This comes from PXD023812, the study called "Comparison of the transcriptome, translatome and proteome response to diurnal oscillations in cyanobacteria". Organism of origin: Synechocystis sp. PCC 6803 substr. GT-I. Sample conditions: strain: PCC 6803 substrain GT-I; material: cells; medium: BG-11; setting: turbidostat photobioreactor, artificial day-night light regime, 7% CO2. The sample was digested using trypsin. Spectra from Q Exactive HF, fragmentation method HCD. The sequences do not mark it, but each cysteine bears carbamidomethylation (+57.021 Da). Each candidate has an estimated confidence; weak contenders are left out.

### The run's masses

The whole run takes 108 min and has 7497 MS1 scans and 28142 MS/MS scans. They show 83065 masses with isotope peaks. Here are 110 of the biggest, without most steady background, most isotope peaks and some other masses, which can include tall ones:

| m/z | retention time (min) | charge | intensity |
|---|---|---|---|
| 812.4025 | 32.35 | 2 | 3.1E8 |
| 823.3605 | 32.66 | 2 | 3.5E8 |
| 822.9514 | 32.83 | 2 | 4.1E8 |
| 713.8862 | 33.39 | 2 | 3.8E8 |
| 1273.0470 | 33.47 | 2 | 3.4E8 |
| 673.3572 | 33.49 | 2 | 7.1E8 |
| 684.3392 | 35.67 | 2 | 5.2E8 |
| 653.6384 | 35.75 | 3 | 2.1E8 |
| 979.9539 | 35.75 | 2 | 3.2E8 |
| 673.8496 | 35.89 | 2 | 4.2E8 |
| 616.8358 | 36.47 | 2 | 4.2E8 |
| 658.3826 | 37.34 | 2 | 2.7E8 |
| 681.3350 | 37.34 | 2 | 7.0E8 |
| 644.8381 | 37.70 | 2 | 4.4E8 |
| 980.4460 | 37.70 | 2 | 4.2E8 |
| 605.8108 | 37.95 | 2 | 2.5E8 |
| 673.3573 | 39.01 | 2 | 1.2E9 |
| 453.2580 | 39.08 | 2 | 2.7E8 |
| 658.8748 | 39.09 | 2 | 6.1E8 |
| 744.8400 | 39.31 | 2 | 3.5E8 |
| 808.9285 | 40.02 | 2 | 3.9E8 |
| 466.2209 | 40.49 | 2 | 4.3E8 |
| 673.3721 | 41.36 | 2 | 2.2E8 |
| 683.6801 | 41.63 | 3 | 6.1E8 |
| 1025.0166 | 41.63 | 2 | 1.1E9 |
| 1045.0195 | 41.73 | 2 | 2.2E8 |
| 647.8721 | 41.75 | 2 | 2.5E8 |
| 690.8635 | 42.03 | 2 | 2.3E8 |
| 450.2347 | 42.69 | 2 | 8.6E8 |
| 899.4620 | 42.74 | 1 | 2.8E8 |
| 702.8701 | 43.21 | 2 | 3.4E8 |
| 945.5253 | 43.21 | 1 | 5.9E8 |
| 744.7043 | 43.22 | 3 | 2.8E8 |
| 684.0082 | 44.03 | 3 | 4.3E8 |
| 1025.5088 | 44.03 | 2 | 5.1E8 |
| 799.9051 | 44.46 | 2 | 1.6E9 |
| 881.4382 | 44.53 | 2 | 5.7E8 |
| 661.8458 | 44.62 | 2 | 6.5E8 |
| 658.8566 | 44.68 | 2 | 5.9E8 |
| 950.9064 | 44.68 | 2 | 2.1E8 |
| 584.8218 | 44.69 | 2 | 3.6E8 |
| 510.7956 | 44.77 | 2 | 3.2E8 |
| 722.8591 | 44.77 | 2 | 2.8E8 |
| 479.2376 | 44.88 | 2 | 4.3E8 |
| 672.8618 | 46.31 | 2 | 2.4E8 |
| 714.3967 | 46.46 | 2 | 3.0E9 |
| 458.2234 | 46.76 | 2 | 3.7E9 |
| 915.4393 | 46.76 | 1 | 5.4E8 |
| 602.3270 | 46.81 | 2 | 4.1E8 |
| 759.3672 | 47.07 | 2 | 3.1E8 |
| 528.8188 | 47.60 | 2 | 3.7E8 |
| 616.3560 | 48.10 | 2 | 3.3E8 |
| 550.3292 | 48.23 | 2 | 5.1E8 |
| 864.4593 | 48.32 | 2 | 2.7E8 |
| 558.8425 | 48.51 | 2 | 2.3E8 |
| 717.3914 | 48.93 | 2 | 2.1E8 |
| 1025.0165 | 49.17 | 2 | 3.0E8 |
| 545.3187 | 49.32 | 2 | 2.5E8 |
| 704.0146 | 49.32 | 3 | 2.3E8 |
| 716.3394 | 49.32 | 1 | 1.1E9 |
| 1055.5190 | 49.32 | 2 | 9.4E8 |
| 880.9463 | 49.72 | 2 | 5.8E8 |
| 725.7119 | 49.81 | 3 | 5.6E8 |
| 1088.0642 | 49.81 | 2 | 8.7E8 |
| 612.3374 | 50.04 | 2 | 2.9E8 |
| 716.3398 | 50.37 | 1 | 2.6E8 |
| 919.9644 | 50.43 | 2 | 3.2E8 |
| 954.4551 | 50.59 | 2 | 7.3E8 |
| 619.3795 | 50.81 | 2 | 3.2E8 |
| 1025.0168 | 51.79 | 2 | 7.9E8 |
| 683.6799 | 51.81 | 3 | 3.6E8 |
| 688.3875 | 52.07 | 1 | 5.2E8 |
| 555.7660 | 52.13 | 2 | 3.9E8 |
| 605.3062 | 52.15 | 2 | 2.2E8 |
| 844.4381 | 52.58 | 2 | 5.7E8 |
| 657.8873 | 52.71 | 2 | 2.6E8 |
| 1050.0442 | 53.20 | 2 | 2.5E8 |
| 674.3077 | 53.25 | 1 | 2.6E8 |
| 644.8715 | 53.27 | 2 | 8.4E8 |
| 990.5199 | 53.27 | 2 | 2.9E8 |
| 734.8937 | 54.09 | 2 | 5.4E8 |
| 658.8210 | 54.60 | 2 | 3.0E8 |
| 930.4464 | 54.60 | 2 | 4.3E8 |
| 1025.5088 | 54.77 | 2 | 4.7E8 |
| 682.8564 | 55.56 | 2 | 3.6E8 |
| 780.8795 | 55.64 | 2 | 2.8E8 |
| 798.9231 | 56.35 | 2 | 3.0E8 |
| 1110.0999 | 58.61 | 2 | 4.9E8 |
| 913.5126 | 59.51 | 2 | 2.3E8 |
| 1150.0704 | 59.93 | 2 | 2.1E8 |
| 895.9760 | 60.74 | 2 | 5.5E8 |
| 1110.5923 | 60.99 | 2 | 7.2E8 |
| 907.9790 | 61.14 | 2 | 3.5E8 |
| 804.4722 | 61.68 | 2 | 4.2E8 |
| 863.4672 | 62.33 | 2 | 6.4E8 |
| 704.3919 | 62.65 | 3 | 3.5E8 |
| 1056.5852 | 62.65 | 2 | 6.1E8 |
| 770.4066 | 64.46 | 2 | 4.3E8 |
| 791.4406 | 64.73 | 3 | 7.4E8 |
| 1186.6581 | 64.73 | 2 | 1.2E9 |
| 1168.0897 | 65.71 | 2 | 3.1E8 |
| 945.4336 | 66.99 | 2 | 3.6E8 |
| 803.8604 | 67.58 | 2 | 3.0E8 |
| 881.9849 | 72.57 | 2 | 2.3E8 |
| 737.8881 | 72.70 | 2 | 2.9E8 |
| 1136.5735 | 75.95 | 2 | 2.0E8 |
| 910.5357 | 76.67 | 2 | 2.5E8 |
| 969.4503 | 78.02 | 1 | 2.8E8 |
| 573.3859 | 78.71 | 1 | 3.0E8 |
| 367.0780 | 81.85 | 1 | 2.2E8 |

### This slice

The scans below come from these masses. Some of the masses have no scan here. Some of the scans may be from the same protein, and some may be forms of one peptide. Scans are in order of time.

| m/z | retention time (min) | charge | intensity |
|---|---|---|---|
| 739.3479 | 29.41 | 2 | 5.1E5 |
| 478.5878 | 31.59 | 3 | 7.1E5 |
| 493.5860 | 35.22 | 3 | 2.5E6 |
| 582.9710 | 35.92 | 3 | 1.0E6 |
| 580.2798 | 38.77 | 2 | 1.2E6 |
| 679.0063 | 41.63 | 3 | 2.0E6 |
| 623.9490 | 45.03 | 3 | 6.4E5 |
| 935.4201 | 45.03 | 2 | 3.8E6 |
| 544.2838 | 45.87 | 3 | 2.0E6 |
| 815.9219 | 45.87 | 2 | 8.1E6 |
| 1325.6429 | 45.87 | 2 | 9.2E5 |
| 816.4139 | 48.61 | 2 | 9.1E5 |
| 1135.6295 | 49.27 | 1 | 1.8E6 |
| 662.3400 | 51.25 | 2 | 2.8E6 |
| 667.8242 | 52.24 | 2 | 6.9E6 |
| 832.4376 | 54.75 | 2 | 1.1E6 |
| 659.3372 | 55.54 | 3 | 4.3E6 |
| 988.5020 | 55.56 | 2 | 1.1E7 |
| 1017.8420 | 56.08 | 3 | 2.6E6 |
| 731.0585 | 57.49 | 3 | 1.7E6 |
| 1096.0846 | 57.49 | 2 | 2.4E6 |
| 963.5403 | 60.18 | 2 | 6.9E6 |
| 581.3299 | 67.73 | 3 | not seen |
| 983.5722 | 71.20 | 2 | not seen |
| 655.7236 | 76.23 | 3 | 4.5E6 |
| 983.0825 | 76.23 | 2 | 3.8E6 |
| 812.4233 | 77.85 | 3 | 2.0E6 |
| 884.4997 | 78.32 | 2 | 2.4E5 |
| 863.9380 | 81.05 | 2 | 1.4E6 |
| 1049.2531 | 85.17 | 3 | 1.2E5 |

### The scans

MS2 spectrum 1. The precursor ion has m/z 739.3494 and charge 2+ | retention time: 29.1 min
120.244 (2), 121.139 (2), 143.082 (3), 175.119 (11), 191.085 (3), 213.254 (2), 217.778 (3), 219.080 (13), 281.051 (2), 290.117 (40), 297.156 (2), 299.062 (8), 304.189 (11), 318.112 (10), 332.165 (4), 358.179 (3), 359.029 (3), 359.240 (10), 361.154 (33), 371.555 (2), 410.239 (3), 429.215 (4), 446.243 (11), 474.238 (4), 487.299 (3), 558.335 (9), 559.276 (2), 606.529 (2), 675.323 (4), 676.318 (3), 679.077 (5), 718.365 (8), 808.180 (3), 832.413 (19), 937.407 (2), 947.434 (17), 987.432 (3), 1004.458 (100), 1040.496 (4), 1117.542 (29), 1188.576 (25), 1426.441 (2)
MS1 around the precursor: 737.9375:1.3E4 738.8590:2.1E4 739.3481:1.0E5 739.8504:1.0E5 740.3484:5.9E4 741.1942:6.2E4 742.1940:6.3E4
Shortlist:
- AAM[Oxidation]ALGDNCAQALR, 0.99
Source protein: Glycogen operon protein GlgX (glgX, P72691)
Fragment annotation: 143.082 is b(2); 175.119 is y(1); 191.085 is int. AM[Oxidation]-CO; 219.080 is int. AM[Oxidation]; 290.117 is b(3); 297.156 is b(4)-CH4SO; 332.165 is int. M[Oxidation]AL; 359.240 is y(3); 361.154 is b(4); 410.239 is b(5)-CH4SO; 446.243 is a(5); 474.238 is b(5); 487.299 is y(4); 558.335 is y(5); 559.276 is y(10)++; 718.365 is y(6); 832.413 is y(7); 947.434 is y(8); 987.432 is y(9)-NH3; 1004.458 is y(9); 1117.542 is y(10); 1188.576 is y(11)

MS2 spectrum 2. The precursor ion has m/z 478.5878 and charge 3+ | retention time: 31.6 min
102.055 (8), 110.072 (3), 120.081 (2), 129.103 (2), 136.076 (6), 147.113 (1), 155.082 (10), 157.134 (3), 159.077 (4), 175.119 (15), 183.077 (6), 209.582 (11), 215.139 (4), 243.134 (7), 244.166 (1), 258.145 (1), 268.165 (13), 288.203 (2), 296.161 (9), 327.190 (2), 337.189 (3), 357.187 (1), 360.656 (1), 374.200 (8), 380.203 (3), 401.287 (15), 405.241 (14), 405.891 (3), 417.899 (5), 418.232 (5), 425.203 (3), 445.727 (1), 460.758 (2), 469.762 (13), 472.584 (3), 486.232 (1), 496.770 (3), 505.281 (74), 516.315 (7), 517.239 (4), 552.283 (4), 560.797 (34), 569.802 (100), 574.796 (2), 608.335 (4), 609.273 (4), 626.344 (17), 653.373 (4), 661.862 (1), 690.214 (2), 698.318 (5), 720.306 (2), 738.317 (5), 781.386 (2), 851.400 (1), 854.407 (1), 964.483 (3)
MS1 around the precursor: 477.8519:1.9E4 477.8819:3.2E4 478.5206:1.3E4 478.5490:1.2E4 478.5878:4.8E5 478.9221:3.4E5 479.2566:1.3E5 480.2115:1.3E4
Shortlist:
- [Gln->pyro-Glu]-QAIEAERHDLIR, 0.99
Source protein: Sll1961 protein (sll1961, P73804)
Fragment annotation: 102.055 is E immonium; 110.072 is H immonium; 155.082 is a(2); 175.119 is y(1); 183.077 is b(2); 215.139 is int. IE-CO; 243.134 is int. IE; 268.165 is a(3); 288.203 is y(2); 296.161 is b(3); 327.190 is y(5)++; 357.187 is int. AER; 380.203 is y(9)+++; 401.287 is y(3); 405.241 is y(6)++; 417.899 is y(10)+++; 418.232 is y(10)+++ 13C; 425.203 is b(4); 460.758 is y(7)-H2O++; 469.762 is y(7)++; 472.584 is p-H2O+++; 486.232 is int. EAER; 496.770 is y(8)-NH3++; 505.281 is y(8)++; 516.315 is y(4); 517.239 is b(9)++; 560.797 is y(9)-H2O++; 569.802 is y(9)++; 626.344 is y(10)++; 653.373 is y(5); 661.862 is y(11)++; 781.386 is b(7)

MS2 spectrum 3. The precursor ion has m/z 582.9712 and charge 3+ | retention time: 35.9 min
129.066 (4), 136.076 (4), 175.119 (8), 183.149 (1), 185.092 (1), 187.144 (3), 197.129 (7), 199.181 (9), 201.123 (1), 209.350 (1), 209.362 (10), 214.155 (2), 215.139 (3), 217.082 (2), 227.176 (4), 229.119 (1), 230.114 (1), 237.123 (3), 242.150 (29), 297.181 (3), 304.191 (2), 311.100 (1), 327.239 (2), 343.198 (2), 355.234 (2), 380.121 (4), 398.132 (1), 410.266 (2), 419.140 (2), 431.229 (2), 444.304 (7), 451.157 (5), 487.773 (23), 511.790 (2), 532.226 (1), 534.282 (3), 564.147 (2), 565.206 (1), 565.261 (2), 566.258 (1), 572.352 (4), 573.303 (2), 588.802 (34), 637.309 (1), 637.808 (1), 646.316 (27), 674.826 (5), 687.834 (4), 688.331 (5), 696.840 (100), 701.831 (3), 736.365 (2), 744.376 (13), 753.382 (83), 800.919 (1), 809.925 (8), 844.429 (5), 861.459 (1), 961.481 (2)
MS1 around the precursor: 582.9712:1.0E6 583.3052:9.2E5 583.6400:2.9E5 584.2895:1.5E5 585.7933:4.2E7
Shortlist:
- GAILTDSDLSNTDLRR, 0.99
Source protein: Slr0719 protein (slr0719, Q55201)
Fragment annotation: 129.066 is b(2); 175.119 is y(1); 187.144 is int. LT-CO; 197.129 is int. LT-H2O; 199.181 is int. IL-CO; 201.123 is int. LS; 214.155 is a(3); 215.139 is int. LT; 217.082 is int. TD; 227.176 is int. IL; 229.119 is int. DL; 242.150 is b(3); 327.239 is a(4); 355.234 is b(4); 419.140 is int. TDSD; 431.229 is y(7)++; 444.304 is y(3); 487.773 is y(8)++; 588.802 is y(10)++; 637.309 is y(11)-H2O++; 637.808 is y(11)-NH3++; 646.316 is y(11)++; 687.834 is y(12)-H2O++; 688.331 is y(12)-NH3++; 696.840 is y(12)++; 744.376 is y(13)-H2O++; 753.382 is y(13)++; 800.919 is y(14)-H2O++; 809.925 is y(14)++; 844.429 is y(7)-NH3; 861.459 is y(7)

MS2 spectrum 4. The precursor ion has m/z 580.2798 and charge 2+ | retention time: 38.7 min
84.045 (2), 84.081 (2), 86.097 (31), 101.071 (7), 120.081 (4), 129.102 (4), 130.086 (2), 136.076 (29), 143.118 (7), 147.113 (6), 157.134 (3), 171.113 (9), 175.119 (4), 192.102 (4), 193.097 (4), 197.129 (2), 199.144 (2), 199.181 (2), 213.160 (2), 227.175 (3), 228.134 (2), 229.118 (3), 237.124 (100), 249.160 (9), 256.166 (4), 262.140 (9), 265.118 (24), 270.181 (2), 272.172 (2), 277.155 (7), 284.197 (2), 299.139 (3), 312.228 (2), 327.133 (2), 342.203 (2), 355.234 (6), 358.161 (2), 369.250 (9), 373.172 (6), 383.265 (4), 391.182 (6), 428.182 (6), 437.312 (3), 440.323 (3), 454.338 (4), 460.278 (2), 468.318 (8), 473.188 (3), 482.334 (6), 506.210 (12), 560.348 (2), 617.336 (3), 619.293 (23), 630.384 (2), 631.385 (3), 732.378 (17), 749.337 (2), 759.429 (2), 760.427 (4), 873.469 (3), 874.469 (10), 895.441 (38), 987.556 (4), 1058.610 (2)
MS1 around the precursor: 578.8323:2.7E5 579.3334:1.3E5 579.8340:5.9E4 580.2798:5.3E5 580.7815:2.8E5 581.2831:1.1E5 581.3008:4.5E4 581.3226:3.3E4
Shortlist:
- TYYILDEDK, 0.99
Source protein: Glycogen operon protein GlgX (glgX, P72691)
Fragment annotation: 84.045 is E-H2O immonium; 84.081 is K-NH3 immonium; 86.097 is L/I immonium; 129.102 is y(1)-H2O; 130.086 is y(1)-NH3; 136.076 is Y immonium; 147.113 is y(1); 199.181 is int. IL-CO; 227.175 is int. IL; 229.118 is int. LD; 237.124 is a(2); 249.160 is int. YI-CO; 262.140 is y(2); 265.118 is b(2); 277.155 is int. YI; 299.139 is int. YY-CO; 327.133 is int. YY; 342.203 is int. ILD; 358.161 is int. LDE; 373.172 is y(3)-H2O; 391.182 is y(3); 428.182 is b(3); 473.188 is int. LDED; 506.210 is y(4); 619.293 is y(5); 732.378 is y(6); 895.441 is y(7)
Looks chimeric with: VAINEAVELAK (2+), giving 171.113 is b(2); 284.197 is b(3); 460.278 is y(4); 630.384 is y(6); 759.429 is y(7); 873.469 is y(8)

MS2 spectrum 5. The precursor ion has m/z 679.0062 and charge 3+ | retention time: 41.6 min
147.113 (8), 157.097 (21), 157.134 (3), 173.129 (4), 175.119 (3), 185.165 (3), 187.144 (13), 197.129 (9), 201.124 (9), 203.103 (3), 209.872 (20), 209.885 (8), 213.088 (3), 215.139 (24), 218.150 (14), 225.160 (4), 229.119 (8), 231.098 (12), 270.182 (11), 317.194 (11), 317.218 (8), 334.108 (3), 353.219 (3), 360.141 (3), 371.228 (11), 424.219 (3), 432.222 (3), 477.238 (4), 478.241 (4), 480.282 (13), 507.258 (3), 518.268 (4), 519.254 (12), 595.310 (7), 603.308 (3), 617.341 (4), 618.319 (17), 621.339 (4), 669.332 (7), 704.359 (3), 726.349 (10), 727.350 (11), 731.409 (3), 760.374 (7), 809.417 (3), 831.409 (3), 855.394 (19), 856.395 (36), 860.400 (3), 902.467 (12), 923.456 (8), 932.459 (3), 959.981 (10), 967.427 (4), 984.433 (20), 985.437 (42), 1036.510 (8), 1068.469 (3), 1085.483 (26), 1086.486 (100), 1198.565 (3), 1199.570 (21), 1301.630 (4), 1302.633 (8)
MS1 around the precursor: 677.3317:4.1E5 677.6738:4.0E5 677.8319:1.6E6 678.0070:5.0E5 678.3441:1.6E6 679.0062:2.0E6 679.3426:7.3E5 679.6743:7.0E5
Shortlist: no peptide assigned
Seems to contain ions of: GVITEEMDYVAK (2+), giving 147.113 is y(1); 157.097 is b(2); 218.150 is y(2); 270.182 is b(3); 317.218 is y(3); 371.228 is b(4); 480.282 is y(4); 595.310 is y(5); 726.349 is y(6); 855.394 is y(7); 984.433 is y(8); 1085.483 is y(9); 1198.565 is y(10)

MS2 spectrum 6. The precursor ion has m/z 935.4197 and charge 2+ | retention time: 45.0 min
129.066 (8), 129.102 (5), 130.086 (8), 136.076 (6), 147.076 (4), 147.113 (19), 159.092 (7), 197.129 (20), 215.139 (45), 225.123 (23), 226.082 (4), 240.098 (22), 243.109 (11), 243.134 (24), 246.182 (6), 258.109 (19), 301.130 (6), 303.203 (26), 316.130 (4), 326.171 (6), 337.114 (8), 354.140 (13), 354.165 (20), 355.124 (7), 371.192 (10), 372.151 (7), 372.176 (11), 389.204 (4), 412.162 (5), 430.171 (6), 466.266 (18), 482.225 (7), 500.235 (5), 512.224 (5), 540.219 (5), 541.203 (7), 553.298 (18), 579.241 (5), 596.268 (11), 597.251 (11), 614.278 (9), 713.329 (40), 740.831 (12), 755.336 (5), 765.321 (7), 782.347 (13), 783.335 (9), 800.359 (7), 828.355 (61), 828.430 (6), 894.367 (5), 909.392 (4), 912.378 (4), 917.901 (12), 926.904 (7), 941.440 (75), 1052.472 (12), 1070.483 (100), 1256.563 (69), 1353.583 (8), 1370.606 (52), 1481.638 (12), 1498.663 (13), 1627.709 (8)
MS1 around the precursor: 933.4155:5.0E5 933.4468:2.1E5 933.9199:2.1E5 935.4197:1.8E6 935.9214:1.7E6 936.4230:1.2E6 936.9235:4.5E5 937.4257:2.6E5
Shortlist:
- ELEQNWELDCSYGVK, 0.99
Source protein: Twitching motility protein (pilT, P74463)
Fragment annotation: 129.102 is y(1)-H2O; 130.086 is y(1)-NH3; 136.076 is Y immonium; 147.113 is y(1); 159.092 is W immonium; 215.139 is a(2); 225.123 is b(2)-H2O; 240.098 is int. EQ-H2O; 243.109 is int. QN; 243.134 is b(2); 246.182 is y(2); 258.109 is int. EQ; 301.130 is int. NW; 303.203 is y(3); 316.130 is int. WE; 354.140 is int. EQN-H2O; 354.165 is b(3)-H2O; 371.192 is int. LEQ; 372.151 is int. EQN; 372.176 is b(3); 412.162 is int. NWE-H2O; 430.171 is int. NWE; 466.266 is y(4); 482.225 is b(4)-H2O; 500.235 is b(4); 553.298 is y(5); 596.268 is b(5)-H2O; 597.251 is b(5)-NH3; 614.278 is b(5); 713.329 is y(6); 740.831 is y(12)-H2O++; 782.347 is b(6)-H2O; 783.335 is b(6)-NH3; 800.359 is b(6); 828.355 is y(7); 912.378 is b(7)-NH3; 926.904 is p-NH3++; 941.440 is y(8); 1052.472 is y(9)-H2O; 1070.483 is y(9); 1256.563 is y(10); 1353.583 is y(11)-NH3; 1370.606 is y(11); 1481.638 is y(12)-NH3; 1498.663 is y(12); 1627.709 is y(13)

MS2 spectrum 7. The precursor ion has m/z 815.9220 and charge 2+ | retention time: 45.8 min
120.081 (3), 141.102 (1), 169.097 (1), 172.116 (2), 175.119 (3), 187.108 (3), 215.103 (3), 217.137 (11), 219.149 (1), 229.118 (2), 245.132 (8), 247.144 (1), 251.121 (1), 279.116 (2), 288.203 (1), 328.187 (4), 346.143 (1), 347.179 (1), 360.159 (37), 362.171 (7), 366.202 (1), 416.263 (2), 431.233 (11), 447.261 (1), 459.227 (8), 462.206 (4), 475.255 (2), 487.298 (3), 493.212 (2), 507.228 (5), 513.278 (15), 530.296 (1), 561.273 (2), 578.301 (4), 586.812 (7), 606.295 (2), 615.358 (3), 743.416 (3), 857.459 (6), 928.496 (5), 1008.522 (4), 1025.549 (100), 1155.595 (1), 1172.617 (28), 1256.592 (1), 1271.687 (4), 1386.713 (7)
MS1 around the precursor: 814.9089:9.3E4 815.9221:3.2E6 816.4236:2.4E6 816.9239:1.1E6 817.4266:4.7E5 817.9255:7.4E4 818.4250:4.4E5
Shortlist:
- MLDVFPANQQAQIR, 0.99
Source protein: Twitching motility protein (pilT, P74463)
Fragment annotation: 120.081 is F immonium; 141.102 is int. PA-CO; 169.097 is int. PA; 175.119 is y(1); 187.108 is int. DV-CO; 215.103 is int. DV; 217.137 is a(2); 219.149 is int. VF-CO; 229.118 is int. LD; 245.132 is b(2); 247.144 is int. VF; 288.203 is y(2); 328.187 is int. LDV; 360.159 is b(3); 362.171 is int. DVF; 416.263 is y(3); 431.233 is a(4); 459.227 is b(4); 475.255 is int. LDVF; 487.298 is y(4); 513.278 is y(9)++; 578.301 is y(10)-NH3++; 586.812 is y(10)++; 606.295 is b(5); 615.358 is y(5); 743.416 is y(6); 857.459 is y(7); 928.496 is y(8); 1008.522 is y(9)-NH3; 1025.549 is y(9); 1155.595 is y(10)-NH3; 1172.617 is y(10); 1271.687 is y(11); 1386.713 is y(12)

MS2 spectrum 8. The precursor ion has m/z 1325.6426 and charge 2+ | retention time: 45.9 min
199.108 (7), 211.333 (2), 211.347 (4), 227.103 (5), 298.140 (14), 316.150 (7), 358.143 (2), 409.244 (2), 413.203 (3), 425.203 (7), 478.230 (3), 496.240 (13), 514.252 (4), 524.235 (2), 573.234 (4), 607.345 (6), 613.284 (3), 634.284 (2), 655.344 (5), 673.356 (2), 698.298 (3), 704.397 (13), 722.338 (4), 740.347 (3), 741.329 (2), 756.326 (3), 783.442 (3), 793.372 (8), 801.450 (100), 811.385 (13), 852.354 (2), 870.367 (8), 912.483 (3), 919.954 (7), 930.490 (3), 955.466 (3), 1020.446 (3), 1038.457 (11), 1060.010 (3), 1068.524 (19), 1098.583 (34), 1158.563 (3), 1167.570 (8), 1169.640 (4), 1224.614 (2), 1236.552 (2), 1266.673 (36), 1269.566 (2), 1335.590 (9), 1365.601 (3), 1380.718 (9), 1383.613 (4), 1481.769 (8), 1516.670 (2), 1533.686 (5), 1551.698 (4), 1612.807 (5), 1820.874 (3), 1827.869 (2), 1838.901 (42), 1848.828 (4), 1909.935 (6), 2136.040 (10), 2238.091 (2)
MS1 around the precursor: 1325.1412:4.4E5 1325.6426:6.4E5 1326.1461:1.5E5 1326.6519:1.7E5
Shortlist:
- SDLPTPEAPEMTNPAPAEPPPTYVK via the M+1 peak, 0.99
Source protein: Ssr0109 protein (ssr0109, P72574)
Fragment annotation: 199.108 is int. PT; 227.103 is int. PE; 298.140 is b(3)-H2O; 316.150 is b(3); 358.143 is int. PEM; 409.244 is y(3); 413.203 is b(4); 425.203 is int. PTPE; 496.240 is b(5)-H2O; 514.252 is b(5); 524.235 is int. PEAPE; 573.234 is int. PEMTN; 607.345 is y(5); 655.344 is int. PPPTYV; 704.397 is y(6); 722.338 is b(7)-H2O; 740.347 is b(7); 783.442 is y(7)-H2O; 793.372 is b(8)-H2O; 801.450 is y(7); 811.385 is b(8); 912.483 is y(8)-H2O; 919.954 is y(17)++; 930.490 is y(8); 955.466 is y(18)++; 1060.010 is y(20)-NH3++; 1068.524 is y(20)++; 1098.583 is y(10); 1158.563 is y(22)-H2O++; 1167.570 is y(22)++; 1266.673 is y(12); 1269.566 is b(12); 1365.601 is b(13)-H2O; 1380.718 is y(13); 1383.613 is b(13); 1481.769 is y(14); 1533.686 is b(15)-H2O; 1551.698 is b(15); 1612.807 is y(15); 1820.874 is y(17)-H2O; 1838.901 is y(17); 1848.828 is b(18); 1909.935 is y(18); 2136.040 is y(20)

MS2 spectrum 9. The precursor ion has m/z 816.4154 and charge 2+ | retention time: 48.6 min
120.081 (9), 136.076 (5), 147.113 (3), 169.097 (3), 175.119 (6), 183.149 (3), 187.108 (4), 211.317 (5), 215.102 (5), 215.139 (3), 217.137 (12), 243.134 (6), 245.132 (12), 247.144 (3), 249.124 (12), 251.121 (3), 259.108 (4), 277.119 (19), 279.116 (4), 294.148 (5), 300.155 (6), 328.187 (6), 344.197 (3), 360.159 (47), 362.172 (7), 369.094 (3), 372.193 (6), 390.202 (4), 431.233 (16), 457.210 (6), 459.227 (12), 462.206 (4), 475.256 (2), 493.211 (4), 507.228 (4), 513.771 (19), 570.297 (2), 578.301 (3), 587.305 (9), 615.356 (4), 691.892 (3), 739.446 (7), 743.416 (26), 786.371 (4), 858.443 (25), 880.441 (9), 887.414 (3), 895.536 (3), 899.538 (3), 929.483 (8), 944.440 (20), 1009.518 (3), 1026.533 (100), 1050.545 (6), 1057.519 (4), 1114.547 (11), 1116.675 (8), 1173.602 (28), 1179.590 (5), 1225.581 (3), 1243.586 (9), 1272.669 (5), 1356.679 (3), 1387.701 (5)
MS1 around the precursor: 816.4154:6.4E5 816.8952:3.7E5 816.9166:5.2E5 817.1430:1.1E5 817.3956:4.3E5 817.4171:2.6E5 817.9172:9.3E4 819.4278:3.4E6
Relative to scan 7, the neutral mass is about 0.99 Da heavier. The peaks in common include scan 7's b(2), b(3), b(4), y(1), y(5) and y(6). Moved by the same mass, divided by the ion's charge: scan 7's y(7) to 858.443, y(8) to 929.483, y(9) to 1026.533, y(9)++ to 513.771, y(10) to 1173.602.
Shortlist:
- MLDVFPAN[Deamidated]QQAQIR, 0.98
Source protein: Twitching motility protein (pilT, P74463)
Fragment annotation: 120.081 is F immonium; 169.097 is int. PA; 175.119 is y(1); 187.108 is int. DV-CO; 215.102 is int. DV; 217.137 is a(2); 245.132 is b(2); 247.144 is int. VF; 328.187 is int. LDV; 344.197 is int. VFP; 360.159 is b(3); 362.172 is int. DVF; 431.233 is a(4); 459.227 is b(4); 475.256 is int. LDVF; 513.771 is y(9)++; 587.305 is y(10)++; 615.356 is y(5); 743.416 is y(6); 858.443 is y(7); 929.483 is y(8); 1026.533 is y(9); 1173.602 is y(10); 1272.669 is y(11); 1387.701 is y(12)

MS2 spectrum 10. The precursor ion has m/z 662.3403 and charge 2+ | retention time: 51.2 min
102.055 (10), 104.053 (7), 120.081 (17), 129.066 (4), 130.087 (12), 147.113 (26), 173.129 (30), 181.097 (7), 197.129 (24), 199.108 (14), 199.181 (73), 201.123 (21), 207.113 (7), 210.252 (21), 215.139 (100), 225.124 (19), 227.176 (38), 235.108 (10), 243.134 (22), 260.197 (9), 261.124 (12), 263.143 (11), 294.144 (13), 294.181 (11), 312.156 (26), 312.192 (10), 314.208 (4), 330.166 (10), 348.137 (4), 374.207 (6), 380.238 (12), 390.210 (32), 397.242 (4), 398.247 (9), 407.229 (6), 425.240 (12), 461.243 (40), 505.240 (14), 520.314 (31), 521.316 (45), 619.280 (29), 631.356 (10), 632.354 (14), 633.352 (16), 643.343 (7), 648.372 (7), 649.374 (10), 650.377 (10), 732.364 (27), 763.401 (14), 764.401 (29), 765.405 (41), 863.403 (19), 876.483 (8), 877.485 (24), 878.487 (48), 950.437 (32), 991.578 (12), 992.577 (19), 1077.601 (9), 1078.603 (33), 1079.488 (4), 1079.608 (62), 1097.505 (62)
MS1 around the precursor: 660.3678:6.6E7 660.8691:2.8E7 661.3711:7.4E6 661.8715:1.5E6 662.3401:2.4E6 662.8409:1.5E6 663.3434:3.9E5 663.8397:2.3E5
Shortlist:
- LIFSMLNN[Deamidated]SQR, 0.95
Source protein: Twitching motility protein (pilT, P74463)
Fragment annotation: 104.053 is M immonium; 120.081 is F immonium; 199.181 is a(2); 227.176 is b(2); 390.210 is y(3); 505.240 is y(4); 619.280 is y(5); 732.364 is y(6); 863.403 is y(7); 950.437 is y(8); 1079.488 is y(9)-H2O; 1097.505 is y(9)

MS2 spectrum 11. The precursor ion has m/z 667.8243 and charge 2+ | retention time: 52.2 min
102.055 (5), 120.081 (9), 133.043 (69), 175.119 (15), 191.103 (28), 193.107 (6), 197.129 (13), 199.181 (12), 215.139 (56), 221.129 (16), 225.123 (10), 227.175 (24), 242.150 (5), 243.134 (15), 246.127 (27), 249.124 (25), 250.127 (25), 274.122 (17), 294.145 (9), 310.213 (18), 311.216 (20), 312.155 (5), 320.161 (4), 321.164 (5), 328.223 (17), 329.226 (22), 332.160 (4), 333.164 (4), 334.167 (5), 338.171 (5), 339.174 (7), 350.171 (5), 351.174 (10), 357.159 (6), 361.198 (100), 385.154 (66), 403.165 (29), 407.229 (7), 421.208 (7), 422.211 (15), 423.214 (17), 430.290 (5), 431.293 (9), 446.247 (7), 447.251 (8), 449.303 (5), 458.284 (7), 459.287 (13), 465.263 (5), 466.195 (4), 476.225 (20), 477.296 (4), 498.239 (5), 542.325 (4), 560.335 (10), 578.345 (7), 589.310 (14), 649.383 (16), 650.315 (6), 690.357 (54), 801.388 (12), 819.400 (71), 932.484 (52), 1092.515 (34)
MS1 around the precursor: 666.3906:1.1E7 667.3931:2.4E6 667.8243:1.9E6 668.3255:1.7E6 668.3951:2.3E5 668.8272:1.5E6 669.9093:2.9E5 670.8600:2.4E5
Shortlist:
- ELCLETIDWR, 0.99
Source protein: Sll1961 protein (sll1961, P73804)
Fragment annotation: 102.055 is a(1); 133.043 is C(cam) immonium; 175.119 is y(1); 215.139 is a(2); 225.123 is b(2)-H2O; 243.134 is b(2); 246.127 is int. LC-CO; 274.122 is int. LC; 361.198 is y(2); 385.154 is b(3)-H2O; 403.165 is b(3); 476.225 is y(3); 498.239 is b(4)-H2O; 589.310 is y(4); 690.357 is y(5); 801.388 is y(6)-H2O; 819.400 is y(6); 932.484 is y(7); 1092.515 is y(8)

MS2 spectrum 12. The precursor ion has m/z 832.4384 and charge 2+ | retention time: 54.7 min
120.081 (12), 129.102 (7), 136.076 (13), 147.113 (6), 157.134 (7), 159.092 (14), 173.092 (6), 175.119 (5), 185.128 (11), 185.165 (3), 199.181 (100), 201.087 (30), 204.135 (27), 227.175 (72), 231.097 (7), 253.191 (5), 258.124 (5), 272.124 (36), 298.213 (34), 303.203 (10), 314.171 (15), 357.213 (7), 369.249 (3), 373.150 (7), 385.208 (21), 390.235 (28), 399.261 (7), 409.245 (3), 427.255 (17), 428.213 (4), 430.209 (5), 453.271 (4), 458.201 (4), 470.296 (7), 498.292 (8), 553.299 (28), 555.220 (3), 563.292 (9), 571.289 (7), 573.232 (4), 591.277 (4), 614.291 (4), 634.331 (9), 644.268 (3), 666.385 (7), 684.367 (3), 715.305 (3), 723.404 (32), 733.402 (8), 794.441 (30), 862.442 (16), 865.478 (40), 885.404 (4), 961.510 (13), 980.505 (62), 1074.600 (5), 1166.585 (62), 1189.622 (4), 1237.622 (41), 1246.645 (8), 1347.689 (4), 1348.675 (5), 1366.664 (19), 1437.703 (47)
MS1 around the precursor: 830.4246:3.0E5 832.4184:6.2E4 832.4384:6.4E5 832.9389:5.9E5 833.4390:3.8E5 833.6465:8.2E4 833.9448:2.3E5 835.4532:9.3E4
Shortlist:
- LIAEAWDAAGLYSVGK, 0.99
Source protein: Glycogen operon protein GlgX (glgX, P72691)
Fragment annotation: 129.102 is y(1)-H2O; 136.076 is Y immonium; 147.113 is y(1); 157.134 is int. IA-CO; 159.092 is W immonium; 173.092 is int. AE-CO; 185.128 is int. IA; 199.181 is a(2); 201.087 is int. AE; 204.135 is y(2); 227.175 is b(2); 258.124 is int. AW; 272.124 is int. AEA; 298.213 is b(3); 303.203 is y(3); 314.171 is int. IAE; 373.150 is int. AWD; 385.208 is int. IAEA; 390.235 is y(4); 399.261 is a(4); 409.245 is b(4)-H2O; 427.255 is b(4); 458.201 is int. AEAW; 470.296 is a(5); 498.292 is b(5); 553.299 is y(5); 666.385 is y(6); 684.367 is b(6); 723.404 is y(7); 794.441 is y(8); 865.478 is y(9); 980.505 is y(10); 1166.585 is y(11); 1237.622 is y(12); 1366.664 is y(13); 1437.703 is y(14)

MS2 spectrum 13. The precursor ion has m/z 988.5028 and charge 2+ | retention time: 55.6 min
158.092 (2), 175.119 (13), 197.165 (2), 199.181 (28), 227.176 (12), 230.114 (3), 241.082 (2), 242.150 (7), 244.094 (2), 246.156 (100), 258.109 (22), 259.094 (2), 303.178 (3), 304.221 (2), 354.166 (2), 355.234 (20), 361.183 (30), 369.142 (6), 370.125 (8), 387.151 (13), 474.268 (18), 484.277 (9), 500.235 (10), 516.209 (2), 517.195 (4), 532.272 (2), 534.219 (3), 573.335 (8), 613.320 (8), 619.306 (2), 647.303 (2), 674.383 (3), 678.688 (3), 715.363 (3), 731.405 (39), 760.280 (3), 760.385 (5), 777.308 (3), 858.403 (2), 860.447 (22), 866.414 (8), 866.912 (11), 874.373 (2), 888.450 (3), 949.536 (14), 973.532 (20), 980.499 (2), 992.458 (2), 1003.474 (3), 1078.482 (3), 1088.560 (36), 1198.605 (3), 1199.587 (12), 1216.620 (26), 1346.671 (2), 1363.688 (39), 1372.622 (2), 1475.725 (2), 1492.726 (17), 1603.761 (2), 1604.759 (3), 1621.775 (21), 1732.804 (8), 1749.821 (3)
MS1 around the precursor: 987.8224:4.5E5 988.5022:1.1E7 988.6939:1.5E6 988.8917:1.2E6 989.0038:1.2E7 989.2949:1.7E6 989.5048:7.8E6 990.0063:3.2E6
Shortlist:
- IIQEEFQDLEGTVLN[Deamidated]AR, 0.99
Source protein: Transcription termination/antitermination protein NusA (nusA, P72688)
Fragment annotation: 158.092 is y(1)-NH3; 175.119 is y(1); 199.181 is a(2); 227.176 is b(2); 230.114 is int. QE-CO; 241.082 is int. EE-H2O; 242.150 is int. IQ; 244.094 is int. QD; 246.156 is y(2); 258.109 is int. QE; 259.094 is int. EE; 355.234 is b(3); 361.183 is y(3); 369.142 is int. QEE-H2O; 387.151 is int. QEE; 474.268 is y(4); 484.277 is b(4); 500.235 is int. IQEE; 534.219 is int. QEEF; 573.335 is y(5); 613.320 is b(5); 674.383 is y(6); 731.405 is y(7); 760.385 is b(6); 860.447 is y(8); 866.414 is y(15)-H2O++; 866.912 is y(15)-NH3++; 888.450 is b(7); 973.532 is y(9); 1003.474 is b(8); 1088.560 is y(10); 1198.605 is y(11)-H2O; 1199.587 is y(11)-NH3; 1216.620 is y(11); 1346.671 is y(12)-NH3; 1363.688 is y(12); 1492.726 is y(13); 1603.761 is y(14)-H2O; 1604.759 is y(14)-NH3; 1621.775 is y(14); 1732.804 is y(15)-NH3; 1749.821 is y(15)

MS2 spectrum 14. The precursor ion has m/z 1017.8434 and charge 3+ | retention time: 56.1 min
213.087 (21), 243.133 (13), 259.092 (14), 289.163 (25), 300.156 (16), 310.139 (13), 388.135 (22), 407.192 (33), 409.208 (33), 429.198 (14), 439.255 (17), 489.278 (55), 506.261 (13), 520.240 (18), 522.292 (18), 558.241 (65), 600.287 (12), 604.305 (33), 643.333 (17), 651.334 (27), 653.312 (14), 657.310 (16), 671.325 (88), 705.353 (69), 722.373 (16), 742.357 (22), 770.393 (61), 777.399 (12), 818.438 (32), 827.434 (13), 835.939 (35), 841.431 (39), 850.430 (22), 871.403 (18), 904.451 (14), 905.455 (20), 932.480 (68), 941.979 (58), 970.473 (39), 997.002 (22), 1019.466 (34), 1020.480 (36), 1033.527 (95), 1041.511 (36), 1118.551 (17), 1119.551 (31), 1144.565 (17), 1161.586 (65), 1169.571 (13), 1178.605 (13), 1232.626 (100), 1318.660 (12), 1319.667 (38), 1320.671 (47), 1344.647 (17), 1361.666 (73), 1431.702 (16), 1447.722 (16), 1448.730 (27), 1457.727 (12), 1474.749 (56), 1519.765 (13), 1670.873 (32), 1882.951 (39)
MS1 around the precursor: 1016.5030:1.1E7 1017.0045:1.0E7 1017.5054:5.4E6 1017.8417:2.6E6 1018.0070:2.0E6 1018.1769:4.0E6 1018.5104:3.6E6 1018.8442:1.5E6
Shortlist:
- AVEEEIVAEAQPDPVLEAQTNLTDSINR, 0.99
Source protein: Large-conductance mechanosensitive channel (mscL, P73553)
Fragment annotation: 213.087 is int. PD; 243.133 is int. EI; 259.092 is int. EE; 289.163 is y(2); 300.156 is b(3); 310.139 is int. PDP; 388.135 is int. EEE; 409.208 is int. PDPV; 429.198 is b(4); 439.255 is int. PVLE; 489.278 is y(4); 522.292 is int. PDPVL; 558.241 is b(5); 604.305 is y(5); 643.333 is a(6); 651.334 is int. PDPVLE; 653.312 is b(6)-H2O; 671.325 is b(6); 705.353 is y(6); 770.393 is b(7); 818.438 is y(7); 827.434 is y(15)-NH3++; 835.939 is y(15)++; 841.431 is b(8); 932.480 is y(8); 941.979 is y(17)++; 970.473 is b(9); 997.002 is y(18)-H2O++; 1033.527 is y(9); 1041.511 is b(10); 1144.565 is y(10)-NH3; 1161.586 is y(10); 1169.571 is b(11); 1232.626 is y(11); 1344.647 is y(12)-NH3; 1361.666 is y(12); 1457.727 is y(13)-NH3; 1474.749 is y(13); 1670.873 is y(15); 1882.951 is y(17)

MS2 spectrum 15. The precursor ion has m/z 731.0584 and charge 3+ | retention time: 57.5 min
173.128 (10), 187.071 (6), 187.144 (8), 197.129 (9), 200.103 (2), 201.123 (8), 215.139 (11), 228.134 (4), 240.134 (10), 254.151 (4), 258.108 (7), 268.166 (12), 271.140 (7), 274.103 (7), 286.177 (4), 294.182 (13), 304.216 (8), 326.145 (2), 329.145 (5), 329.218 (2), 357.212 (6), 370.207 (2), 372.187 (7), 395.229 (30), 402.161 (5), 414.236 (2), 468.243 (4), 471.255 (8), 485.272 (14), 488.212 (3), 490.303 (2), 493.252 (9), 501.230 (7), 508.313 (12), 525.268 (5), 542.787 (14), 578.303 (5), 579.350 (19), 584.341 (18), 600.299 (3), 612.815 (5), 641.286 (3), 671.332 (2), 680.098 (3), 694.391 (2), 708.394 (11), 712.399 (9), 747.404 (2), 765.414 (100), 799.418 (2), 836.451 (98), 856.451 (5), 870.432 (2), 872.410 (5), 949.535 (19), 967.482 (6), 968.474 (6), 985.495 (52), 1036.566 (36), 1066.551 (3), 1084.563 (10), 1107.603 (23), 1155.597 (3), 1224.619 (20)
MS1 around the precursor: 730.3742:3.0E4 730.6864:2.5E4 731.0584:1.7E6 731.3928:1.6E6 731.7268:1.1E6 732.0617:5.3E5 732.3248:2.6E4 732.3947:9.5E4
Shortlist:
- ITAAQVQSGEVASLAGEALTFK, 0.99
Source protein: Protein sll1483 (sll1483, P74615)
Fragment annotation: 173.128 is int. SL-CO; 187.071 is int. GE; 187.144 is a(2); 197.129 is b(2)-H2O; 200.103 is int. AQ; 201.123 is int. SL; 215.139 is b(2); 228.134 is int. QV; 258.108 is int. AGE; 268.166 is b(3)-H2O; 271.140 is int. AAQ; 274.103 is int. SGE; 286.177 is b(3); 294.182 is y(2); 329.145 is int. AGEA; 329.218 is a(4); 357.212 is b(4); 370.207 is int. AAQV; 372.187 is int. TAAQ; 395.229 is y(3); 402.161 is int. QSGE; 468.243 is b(5)-NH3; 485.272 is b(5); 490.303 is y(4)-H2O; 508.313 is y(4); 579.350 is y(5); 584.341 is b(6); 694.391 is b(7)-H2O; 708.394 is y(6); 712.399 is b(7); 747.404 is y(7)-H2O; 765.414 is y(7); 836.451 is y(8); 856.451 is b(9); 949.535 is y(9); 967.482 is b(10)-H2O; 968.474 is b(10)-NH3; 985.495 is b(10); 1036.566 is y(10); 1066.551 is b(11)-H2O; 1084.563 is b(11); 1107.603 is y(11); 1155.597 is b(12); 1224.619 is b(13)-H2O

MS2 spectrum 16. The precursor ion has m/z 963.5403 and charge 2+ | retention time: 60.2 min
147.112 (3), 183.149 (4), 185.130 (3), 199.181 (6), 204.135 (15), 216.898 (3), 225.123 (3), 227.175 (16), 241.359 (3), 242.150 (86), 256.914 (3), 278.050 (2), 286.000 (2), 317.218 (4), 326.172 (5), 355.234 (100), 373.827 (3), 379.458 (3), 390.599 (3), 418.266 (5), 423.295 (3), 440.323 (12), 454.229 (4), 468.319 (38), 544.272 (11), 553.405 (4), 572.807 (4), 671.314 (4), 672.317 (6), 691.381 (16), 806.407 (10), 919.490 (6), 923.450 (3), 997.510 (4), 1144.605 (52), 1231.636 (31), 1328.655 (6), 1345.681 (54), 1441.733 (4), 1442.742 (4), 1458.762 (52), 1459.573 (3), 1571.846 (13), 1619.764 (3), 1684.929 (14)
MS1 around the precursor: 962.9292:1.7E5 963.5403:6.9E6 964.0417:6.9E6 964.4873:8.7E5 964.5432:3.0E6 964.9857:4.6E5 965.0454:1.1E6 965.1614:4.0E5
Shortlist:
- LQLIINSPQLDCLTLGK, 0.99
Source protein: Slr0719 protein (slr0719, Q55201)
Fragment annotation: 147.112 is y(1); 199.181 is int. LI-CO; 204.135 is y(2); 225.123 is b(2)-NH3; 227.175 is int. LI; 242.150 is b(2); 317.218 is y(3); 355.234 is b(3); 418.266 is y(4); 440.323 is a(4); 454.229 is int. PQLD; 468.319 is b(4); 572.807 is y(10)++; 691.381 is y(6); 806.407 is y(7); 919.490 is y(8); 1144.605 is y(10); 1231.636 is y(11); 1328.655 is y(12)-NH3; 1345.681 is y(12); 1441.733 is y(13)-NH3; 1442.742 is y(13)-NH3 13C; 1458.762 is y(13); 1571.846 is y(14); 1684.929 is y(15)

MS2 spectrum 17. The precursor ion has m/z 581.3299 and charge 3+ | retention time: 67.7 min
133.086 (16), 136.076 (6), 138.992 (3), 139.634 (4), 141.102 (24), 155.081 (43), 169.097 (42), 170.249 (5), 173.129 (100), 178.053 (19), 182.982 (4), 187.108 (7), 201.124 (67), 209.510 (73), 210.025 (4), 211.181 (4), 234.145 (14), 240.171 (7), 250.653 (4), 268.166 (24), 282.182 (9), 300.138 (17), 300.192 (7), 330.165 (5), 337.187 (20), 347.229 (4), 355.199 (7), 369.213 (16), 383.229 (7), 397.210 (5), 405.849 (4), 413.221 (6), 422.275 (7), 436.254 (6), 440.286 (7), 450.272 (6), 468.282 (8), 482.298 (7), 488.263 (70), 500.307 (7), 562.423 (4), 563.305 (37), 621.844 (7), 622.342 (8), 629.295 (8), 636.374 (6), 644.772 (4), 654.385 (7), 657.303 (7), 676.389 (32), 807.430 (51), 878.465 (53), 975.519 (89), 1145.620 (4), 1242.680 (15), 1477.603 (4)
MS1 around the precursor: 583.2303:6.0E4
Shortlist:
- SLVSLPGLPAMISEISK, 0.99
Source protein: Transcription termination/antitermination protein NusA (nusA, P72688)
Fragment annotation: 141.102 is int. PA-CO; 155.081 is int. PG; 169.097 is int. PA; 173.129 is a(2); 187.108 is int. VS; 201.124 is b(2); 234.145 is y(2); 268.166 is int. LPG; 282.182 is b(3)-H2O; 300.138 is int. PAM; 300.192 is b(3); 330.165 is int. ISE; 347.229 is y(3); 355.199 is int. SLPG; 369.213 is b(4)-H2O; 413.221 is int. LPAM; 436.254 is int. PGLPA; 482.298 is b(5)-H2O; 488.263 is y(9)++; 500.307 is b(5); 563.305 is y(5); 621.844 is y(12)++; 622.342 is y(12)++ 13C; 629.295 is int. PAMISE; 636.374 is b(7)-H2O; 654.385 is b(7); 676.389 is y(6); 807.430 is y(7); 878.465 is y(8); 975.519 is y(9); 1145.620 is y(11); 1242.680 is y(12)

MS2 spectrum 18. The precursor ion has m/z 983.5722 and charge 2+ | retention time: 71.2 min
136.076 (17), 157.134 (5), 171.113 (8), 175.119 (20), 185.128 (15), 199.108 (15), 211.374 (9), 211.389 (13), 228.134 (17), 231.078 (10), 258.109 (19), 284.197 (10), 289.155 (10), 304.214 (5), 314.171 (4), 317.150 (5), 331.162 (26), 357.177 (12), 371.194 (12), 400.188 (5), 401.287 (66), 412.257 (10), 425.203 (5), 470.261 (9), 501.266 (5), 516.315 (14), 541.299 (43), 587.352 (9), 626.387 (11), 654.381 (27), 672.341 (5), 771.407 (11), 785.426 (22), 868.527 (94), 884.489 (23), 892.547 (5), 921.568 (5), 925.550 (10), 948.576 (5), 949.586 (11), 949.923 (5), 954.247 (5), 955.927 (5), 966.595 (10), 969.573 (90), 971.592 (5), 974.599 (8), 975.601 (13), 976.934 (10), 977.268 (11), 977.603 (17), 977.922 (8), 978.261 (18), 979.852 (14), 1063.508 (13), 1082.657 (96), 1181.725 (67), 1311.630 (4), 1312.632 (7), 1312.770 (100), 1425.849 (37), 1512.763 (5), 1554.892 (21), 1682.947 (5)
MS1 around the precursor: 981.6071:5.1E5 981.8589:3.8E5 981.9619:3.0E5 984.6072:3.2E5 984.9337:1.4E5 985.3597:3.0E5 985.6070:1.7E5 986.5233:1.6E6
Shortlist:
- ALVQEIMVITPAIAN[Deamidated]LIR, 0.99
Source protein: Twitching motility protein (pilT, P74463)
Fragment annotation: 157.134 is a(2); 171.113 is int. TP-CO; 175.119 is y(1); 185.128 is b(2); 199.108 is int. TP; 228.134 is int. VQ; 258.109 is int. QE; 284.197 is b(3); 357.177 is int. VQE; 371.194 is int. QEI; 401.287 is y(3); 412.257 is b(4); 470.261 is int. LVQE; 516.315 is y(4); 541.299 is b(5); 587.352 is y(5); 626.387 is a(6); 654.381 is b(6); 785.426 is b(7); 868.527 is y(8); 884.489 is b(8); 969.573 is y(9); 1082.657 is y(10); 1181.725 is y(11); 1312.770 is y(12); 1425.849 is y(13); 1554.892 is y(14); 1682.947 is y(15)

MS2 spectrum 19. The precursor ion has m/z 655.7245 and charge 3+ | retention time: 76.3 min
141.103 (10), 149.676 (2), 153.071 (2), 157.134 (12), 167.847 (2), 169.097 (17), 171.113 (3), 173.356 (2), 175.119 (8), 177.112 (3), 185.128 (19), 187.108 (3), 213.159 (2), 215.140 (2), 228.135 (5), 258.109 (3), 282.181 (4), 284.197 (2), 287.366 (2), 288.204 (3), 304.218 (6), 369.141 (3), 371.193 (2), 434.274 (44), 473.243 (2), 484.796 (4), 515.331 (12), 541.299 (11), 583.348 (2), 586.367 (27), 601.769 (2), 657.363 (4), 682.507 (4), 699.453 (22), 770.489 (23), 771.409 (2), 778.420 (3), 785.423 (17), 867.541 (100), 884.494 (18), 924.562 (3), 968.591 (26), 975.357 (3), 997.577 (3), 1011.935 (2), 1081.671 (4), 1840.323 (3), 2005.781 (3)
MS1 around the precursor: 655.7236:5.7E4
Relative to scan 18, the neutral mass is about 0.98 Da lighter. The peaks in common include that scan's b(2), b(3), b(5), b(7), b(8) and y(1). Moved by the same mass: scan 18's y(4) to 515.331, y(5) to 586.367, y(8) to 867.541, y(9) to 968.591, y(10) to 1081.671.
Shortlist:
- ALVQEIMVITPAIANLIR, 0.99
Source protein: Twitching motility protein (pilT, P74463)
Fragment annotation: 141.103 is int. PA-CO; 157.134 is a(2); 169.097 is int. PA; 175.119 is y(1); 185.128 is b(2); 213.159 is int. LV; 215.140 is int. IT; 228.135 is int. VQ; 258.109 is int. QE; 282.181 is int. PAI; 284.197 is b(3); 288.204 is y(2); 371.193 is int. QEI; 434.274 is y(8)++; 473.243 is int. EIMV; 484.796 is y(9)++; 515.331 is y(4); 541.299 is b(5); 586.367 is y(5); 699.453 is y(6); 770.489 is y(7); 785.423 is b(7); 867.541 is y(8); 884.494 is b(8); 968.591 is y(9); 997.577 is b(9); 1081.671 is y(10)

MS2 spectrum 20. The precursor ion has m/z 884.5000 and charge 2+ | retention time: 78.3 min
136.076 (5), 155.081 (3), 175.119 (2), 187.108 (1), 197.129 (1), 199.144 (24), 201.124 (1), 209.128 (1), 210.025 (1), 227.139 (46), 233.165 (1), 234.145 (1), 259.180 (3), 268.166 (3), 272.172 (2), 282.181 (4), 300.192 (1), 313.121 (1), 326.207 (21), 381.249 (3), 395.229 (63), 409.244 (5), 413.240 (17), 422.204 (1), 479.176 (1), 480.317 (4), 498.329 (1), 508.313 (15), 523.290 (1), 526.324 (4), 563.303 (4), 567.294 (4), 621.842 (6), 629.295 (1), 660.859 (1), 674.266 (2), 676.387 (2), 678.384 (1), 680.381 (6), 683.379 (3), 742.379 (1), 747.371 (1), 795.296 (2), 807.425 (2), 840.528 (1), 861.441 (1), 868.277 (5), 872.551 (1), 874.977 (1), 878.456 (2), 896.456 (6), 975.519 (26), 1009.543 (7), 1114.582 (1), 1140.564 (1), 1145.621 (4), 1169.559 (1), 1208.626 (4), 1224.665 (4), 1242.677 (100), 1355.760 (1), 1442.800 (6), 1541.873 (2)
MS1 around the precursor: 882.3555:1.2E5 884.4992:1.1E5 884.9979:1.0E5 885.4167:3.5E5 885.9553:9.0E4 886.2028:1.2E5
Relative to scan 17, the neutral mass is about 26.02 Da heavier. The peaks in common include scan 17's y(2), y(5), y(6), y(7), y(9), y(11), y(12) and y(12)++. Moved by the same mass: scan 17's b(2) to 227.139, b(3) to 326.207, b(5) to 526.324.
Shortlist:
- [Delta:H(2)C(2)]-SLVSLPGLPAMISEISK, 0.90
Source protein: Transcription termination/antitermination protein NusA (nusA, P72688)
Fragment annotation: 155.081 is int. PG; 187.108 is int. VS; 199.144 is a(2); 201.124 is int. SL; 209.128 is b(2)-H2O; 227.139 is b(2); 234.145 is y(2); 268.166 is int. LPG; 282.181 is int. LPA; 300.192 is int. LVS; 326.207 is b(3); 381.249 is int. LPGL; 395.229 is b(4)-H2O; 413.240 is b(4); 498.329 is a(5); 508.313 is b(5)-H2O; 526.324 is b(5); 563.303 is y(5); 567.294 is int. PGLPAM; 621.842 is y(12)++; 629.295 is int. PAMISE; 676.387 is y(6); 678.384 is y(13)++; 807.425 is y(7); 861.441 is y(8)-NH3; 975.519 is y(9); 1145.621 is y(11); 1224.665 is y(12)-H2O; 1242.677 is y(12); 1355.760 is y(13); 1442.800 is y(14); 1541.873 is y(15)

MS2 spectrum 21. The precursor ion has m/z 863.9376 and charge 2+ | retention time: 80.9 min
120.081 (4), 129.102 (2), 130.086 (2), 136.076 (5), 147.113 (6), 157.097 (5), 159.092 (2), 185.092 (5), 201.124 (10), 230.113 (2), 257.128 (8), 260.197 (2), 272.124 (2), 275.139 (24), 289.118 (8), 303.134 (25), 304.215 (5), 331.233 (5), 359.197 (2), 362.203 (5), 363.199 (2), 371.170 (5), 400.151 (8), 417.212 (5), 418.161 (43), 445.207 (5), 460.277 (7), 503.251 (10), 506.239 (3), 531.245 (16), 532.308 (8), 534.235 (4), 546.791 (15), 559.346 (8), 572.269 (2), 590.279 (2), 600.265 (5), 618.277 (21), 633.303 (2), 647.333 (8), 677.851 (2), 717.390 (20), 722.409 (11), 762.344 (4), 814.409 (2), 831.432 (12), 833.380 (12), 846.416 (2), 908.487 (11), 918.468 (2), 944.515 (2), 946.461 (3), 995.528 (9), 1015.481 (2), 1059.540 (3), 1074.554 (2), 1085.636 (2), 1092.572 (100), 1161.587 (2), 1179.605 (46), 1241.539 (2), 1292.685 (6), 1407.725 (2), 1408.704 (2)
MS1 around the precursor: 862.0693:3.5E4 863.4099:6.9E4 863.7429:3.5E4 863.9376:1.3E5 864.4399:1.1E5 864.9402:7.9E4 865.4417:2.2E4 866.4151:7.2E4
Shortlist: unassigned

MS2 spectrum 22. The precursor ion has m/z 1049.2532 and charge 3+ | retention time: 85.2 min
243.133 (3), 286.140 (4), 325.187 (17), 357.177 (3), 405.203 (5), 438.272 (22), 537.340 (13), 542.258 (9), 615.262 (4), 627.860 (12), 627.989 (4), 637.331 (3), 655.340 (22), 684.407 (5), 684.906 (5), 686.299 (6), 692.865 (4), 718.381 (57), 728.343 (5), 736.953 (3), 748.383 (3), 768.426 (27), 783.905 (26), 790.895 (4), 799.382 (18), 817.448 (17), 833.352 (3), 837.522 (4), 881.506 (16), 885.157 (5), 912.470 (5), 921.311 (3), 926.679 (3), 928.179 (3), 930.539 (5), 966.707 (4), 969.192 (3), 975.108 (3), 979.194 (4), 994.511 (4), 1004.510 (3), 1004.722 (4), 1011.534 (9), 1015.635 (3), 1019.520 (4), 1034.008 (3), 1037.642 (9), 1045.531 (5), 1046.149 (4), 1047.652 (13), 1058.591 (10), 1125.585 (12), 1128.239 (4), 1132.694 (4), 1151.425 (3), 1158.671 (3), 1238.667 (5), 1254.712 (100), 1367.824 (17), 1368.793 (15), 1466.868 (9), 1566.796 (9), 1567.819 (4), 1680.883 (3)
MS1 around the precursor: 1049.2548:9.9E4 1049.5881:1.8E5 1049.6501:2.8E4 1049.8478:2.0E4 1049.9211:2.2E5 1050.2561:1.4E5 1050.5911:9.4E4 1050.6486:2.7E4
Shortlist:
- DIGAGQLILN[Deamidated]ELEQALVIPVQLVPMETLK, 0.95
Source protein: Sll1961 protein (sll1961, P73804)
Fragment annotation: 243.133 is int. EL; 286.140 is b(3); 325.187 is int. PVQ; 357.177 is b(4); 438.272 is int. IPVQ; 537.340 is int. PVQLV; 542.258 is b(6); 627.860 is y(11)++; 637.331 is b(7)-H2O; 655.340 is b(7); 684.407 is y(12)++; 684.906 is y(12)++ 13C; 718.381 is y(6); 768.426 is b(8); 817.448 is y(7); 881.506 is b(9); 930.539 is y(8); 1058.591 is y(9); 1125.585 is b(11); 1238.667 is b(12); 1254.712 is y(11); 1466.868 is y(13); 1566.796 is b(15)

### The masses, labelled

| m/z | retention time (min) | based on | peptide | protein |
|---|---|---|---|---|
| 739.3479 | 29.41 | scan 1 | AAM[Oxidation]ALGDNCAQALR | glgX |
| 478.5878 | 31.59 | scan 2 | [Gln->pyro-Glu]-QAIEAERHDLIR | Sll1961 protein (P73804) |
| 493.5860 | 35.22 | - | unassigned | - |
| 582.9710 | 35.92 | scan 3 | GAILTDSDLSNTDLRR | Slr0719 protein (Q55201) |
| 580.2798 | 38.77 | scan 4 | TYYILDEDK | glgX |
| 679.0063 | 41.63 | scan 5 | unassigned | - |
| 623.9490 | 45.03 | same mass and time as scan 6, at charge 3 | ELEQNWELDCSYGVK | pilT |
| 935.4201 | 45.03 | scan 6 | ELEQNWELDCSYGVK | pilT |
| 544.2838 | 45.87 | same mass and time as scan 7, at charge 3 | MLDVFPANQQAQIR | pilT |
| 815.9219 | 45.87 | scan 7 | MLDVFPANQQAQIR | pilT |
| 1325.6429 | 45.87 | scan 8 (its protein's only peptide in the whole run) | SDLPTPEAPEMTNPAPAEPPPTYVK via the M+1 peak | Ssr0109 protein (P72574) (rests on one peptide) |
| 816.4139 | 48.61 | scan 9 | MLDVFPAN[Deamidated]QQAQIR | pilT |
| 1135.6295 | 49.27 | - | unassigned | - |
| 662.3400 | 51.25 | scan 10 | LIFSMLNN[Deamidated]SQR | pilT |
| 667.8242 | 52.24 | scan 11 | ELCLETIDWR | Sll1961 protein (P73804) |
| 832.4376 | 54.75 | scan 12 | LIAEAWDAAGLYSVGK | glgX |
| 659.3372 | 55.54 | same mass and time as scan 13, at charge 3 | IIQEEFQDLEGTVLN[Deamidated]AR | nusA |
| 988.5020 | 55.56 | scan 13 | IIQEEFQDLEGTVLN[Deamidated]AR | nusA |
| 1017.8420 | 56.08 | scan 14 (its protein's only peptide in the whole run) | AVEEEIVAEAQPDPVLEAQTNLTDSINR | mscL (rests on one peptide) |
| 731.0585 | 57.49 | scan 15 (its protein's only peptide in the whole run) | ITAAQVQSGEVASLAGEALTFK | sll1483 (rests on one peptide) |
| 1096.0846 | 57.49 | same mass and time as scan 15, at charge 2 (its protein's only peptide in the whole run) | ITAAQVQSGEVASLAGEALTFK | sll1483 (rests on one peptide) |
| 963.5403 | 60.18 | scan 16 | LQLIINSPQLDCLTLGK | Slr0719 protein (Q55201) |
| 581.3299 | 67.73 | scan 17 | SLVSLPGLPAMISEISK | nusA |
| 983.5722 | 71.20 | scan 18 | ALVQEIMVITPAIAN[Deamidated]LIR | pilT |
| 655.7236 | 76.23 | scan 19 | ALVQEIMVITPAIANLIR | pilT |
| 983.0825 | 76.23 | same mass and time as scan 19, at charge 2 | ALVQEIMVITPAIANLIR | pilT |
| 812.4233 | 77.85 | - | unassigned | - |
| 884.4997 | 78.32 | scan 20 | [Delta:H(2)C(2)]-SLVSLPGLPAMISEISK | nusA |
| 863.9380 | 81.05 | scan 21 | unassigned | - |
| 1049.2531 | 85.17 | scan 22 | DIGAGQLILN[Deamidated]ELEQALVIPVQLVPMETLK | Sll1961 protein (P73804) |

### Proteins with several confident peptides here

- Scans 1, 4 and 12: 3 peptides of Glycogen operon protein GlgX (glgX, P72691). These scans cover residues 126-139, 297-305 and 387-402 of its 746 residues.
- Scans 2, 11 and 22: 3 peptides of Sll1961 protein (sll1961, P73804). These scans cover residues 167-176, 191-219 and 335-346 of its 388 residues.
- Scans 3 and 16: 2 peptides of Slr0719 protein (slr0719, Q55201). These scans cover residues 226-242 and 279-294 of its 388 residues.
- Scans 6, 7, 9, 10, 18 and 19: 4 peptides of Twitching motility protein (pilT, P74463). These scans cover residues 54-64, 66-80, 244-257 and 286-303 of its 369 residues.
- Scans 13, 17 and 20: 2 peptides of Transcription termination/antitermination protein NusA (nusA, P72688). These scans cover residues 2-18 and 142-158 of its 458 residues.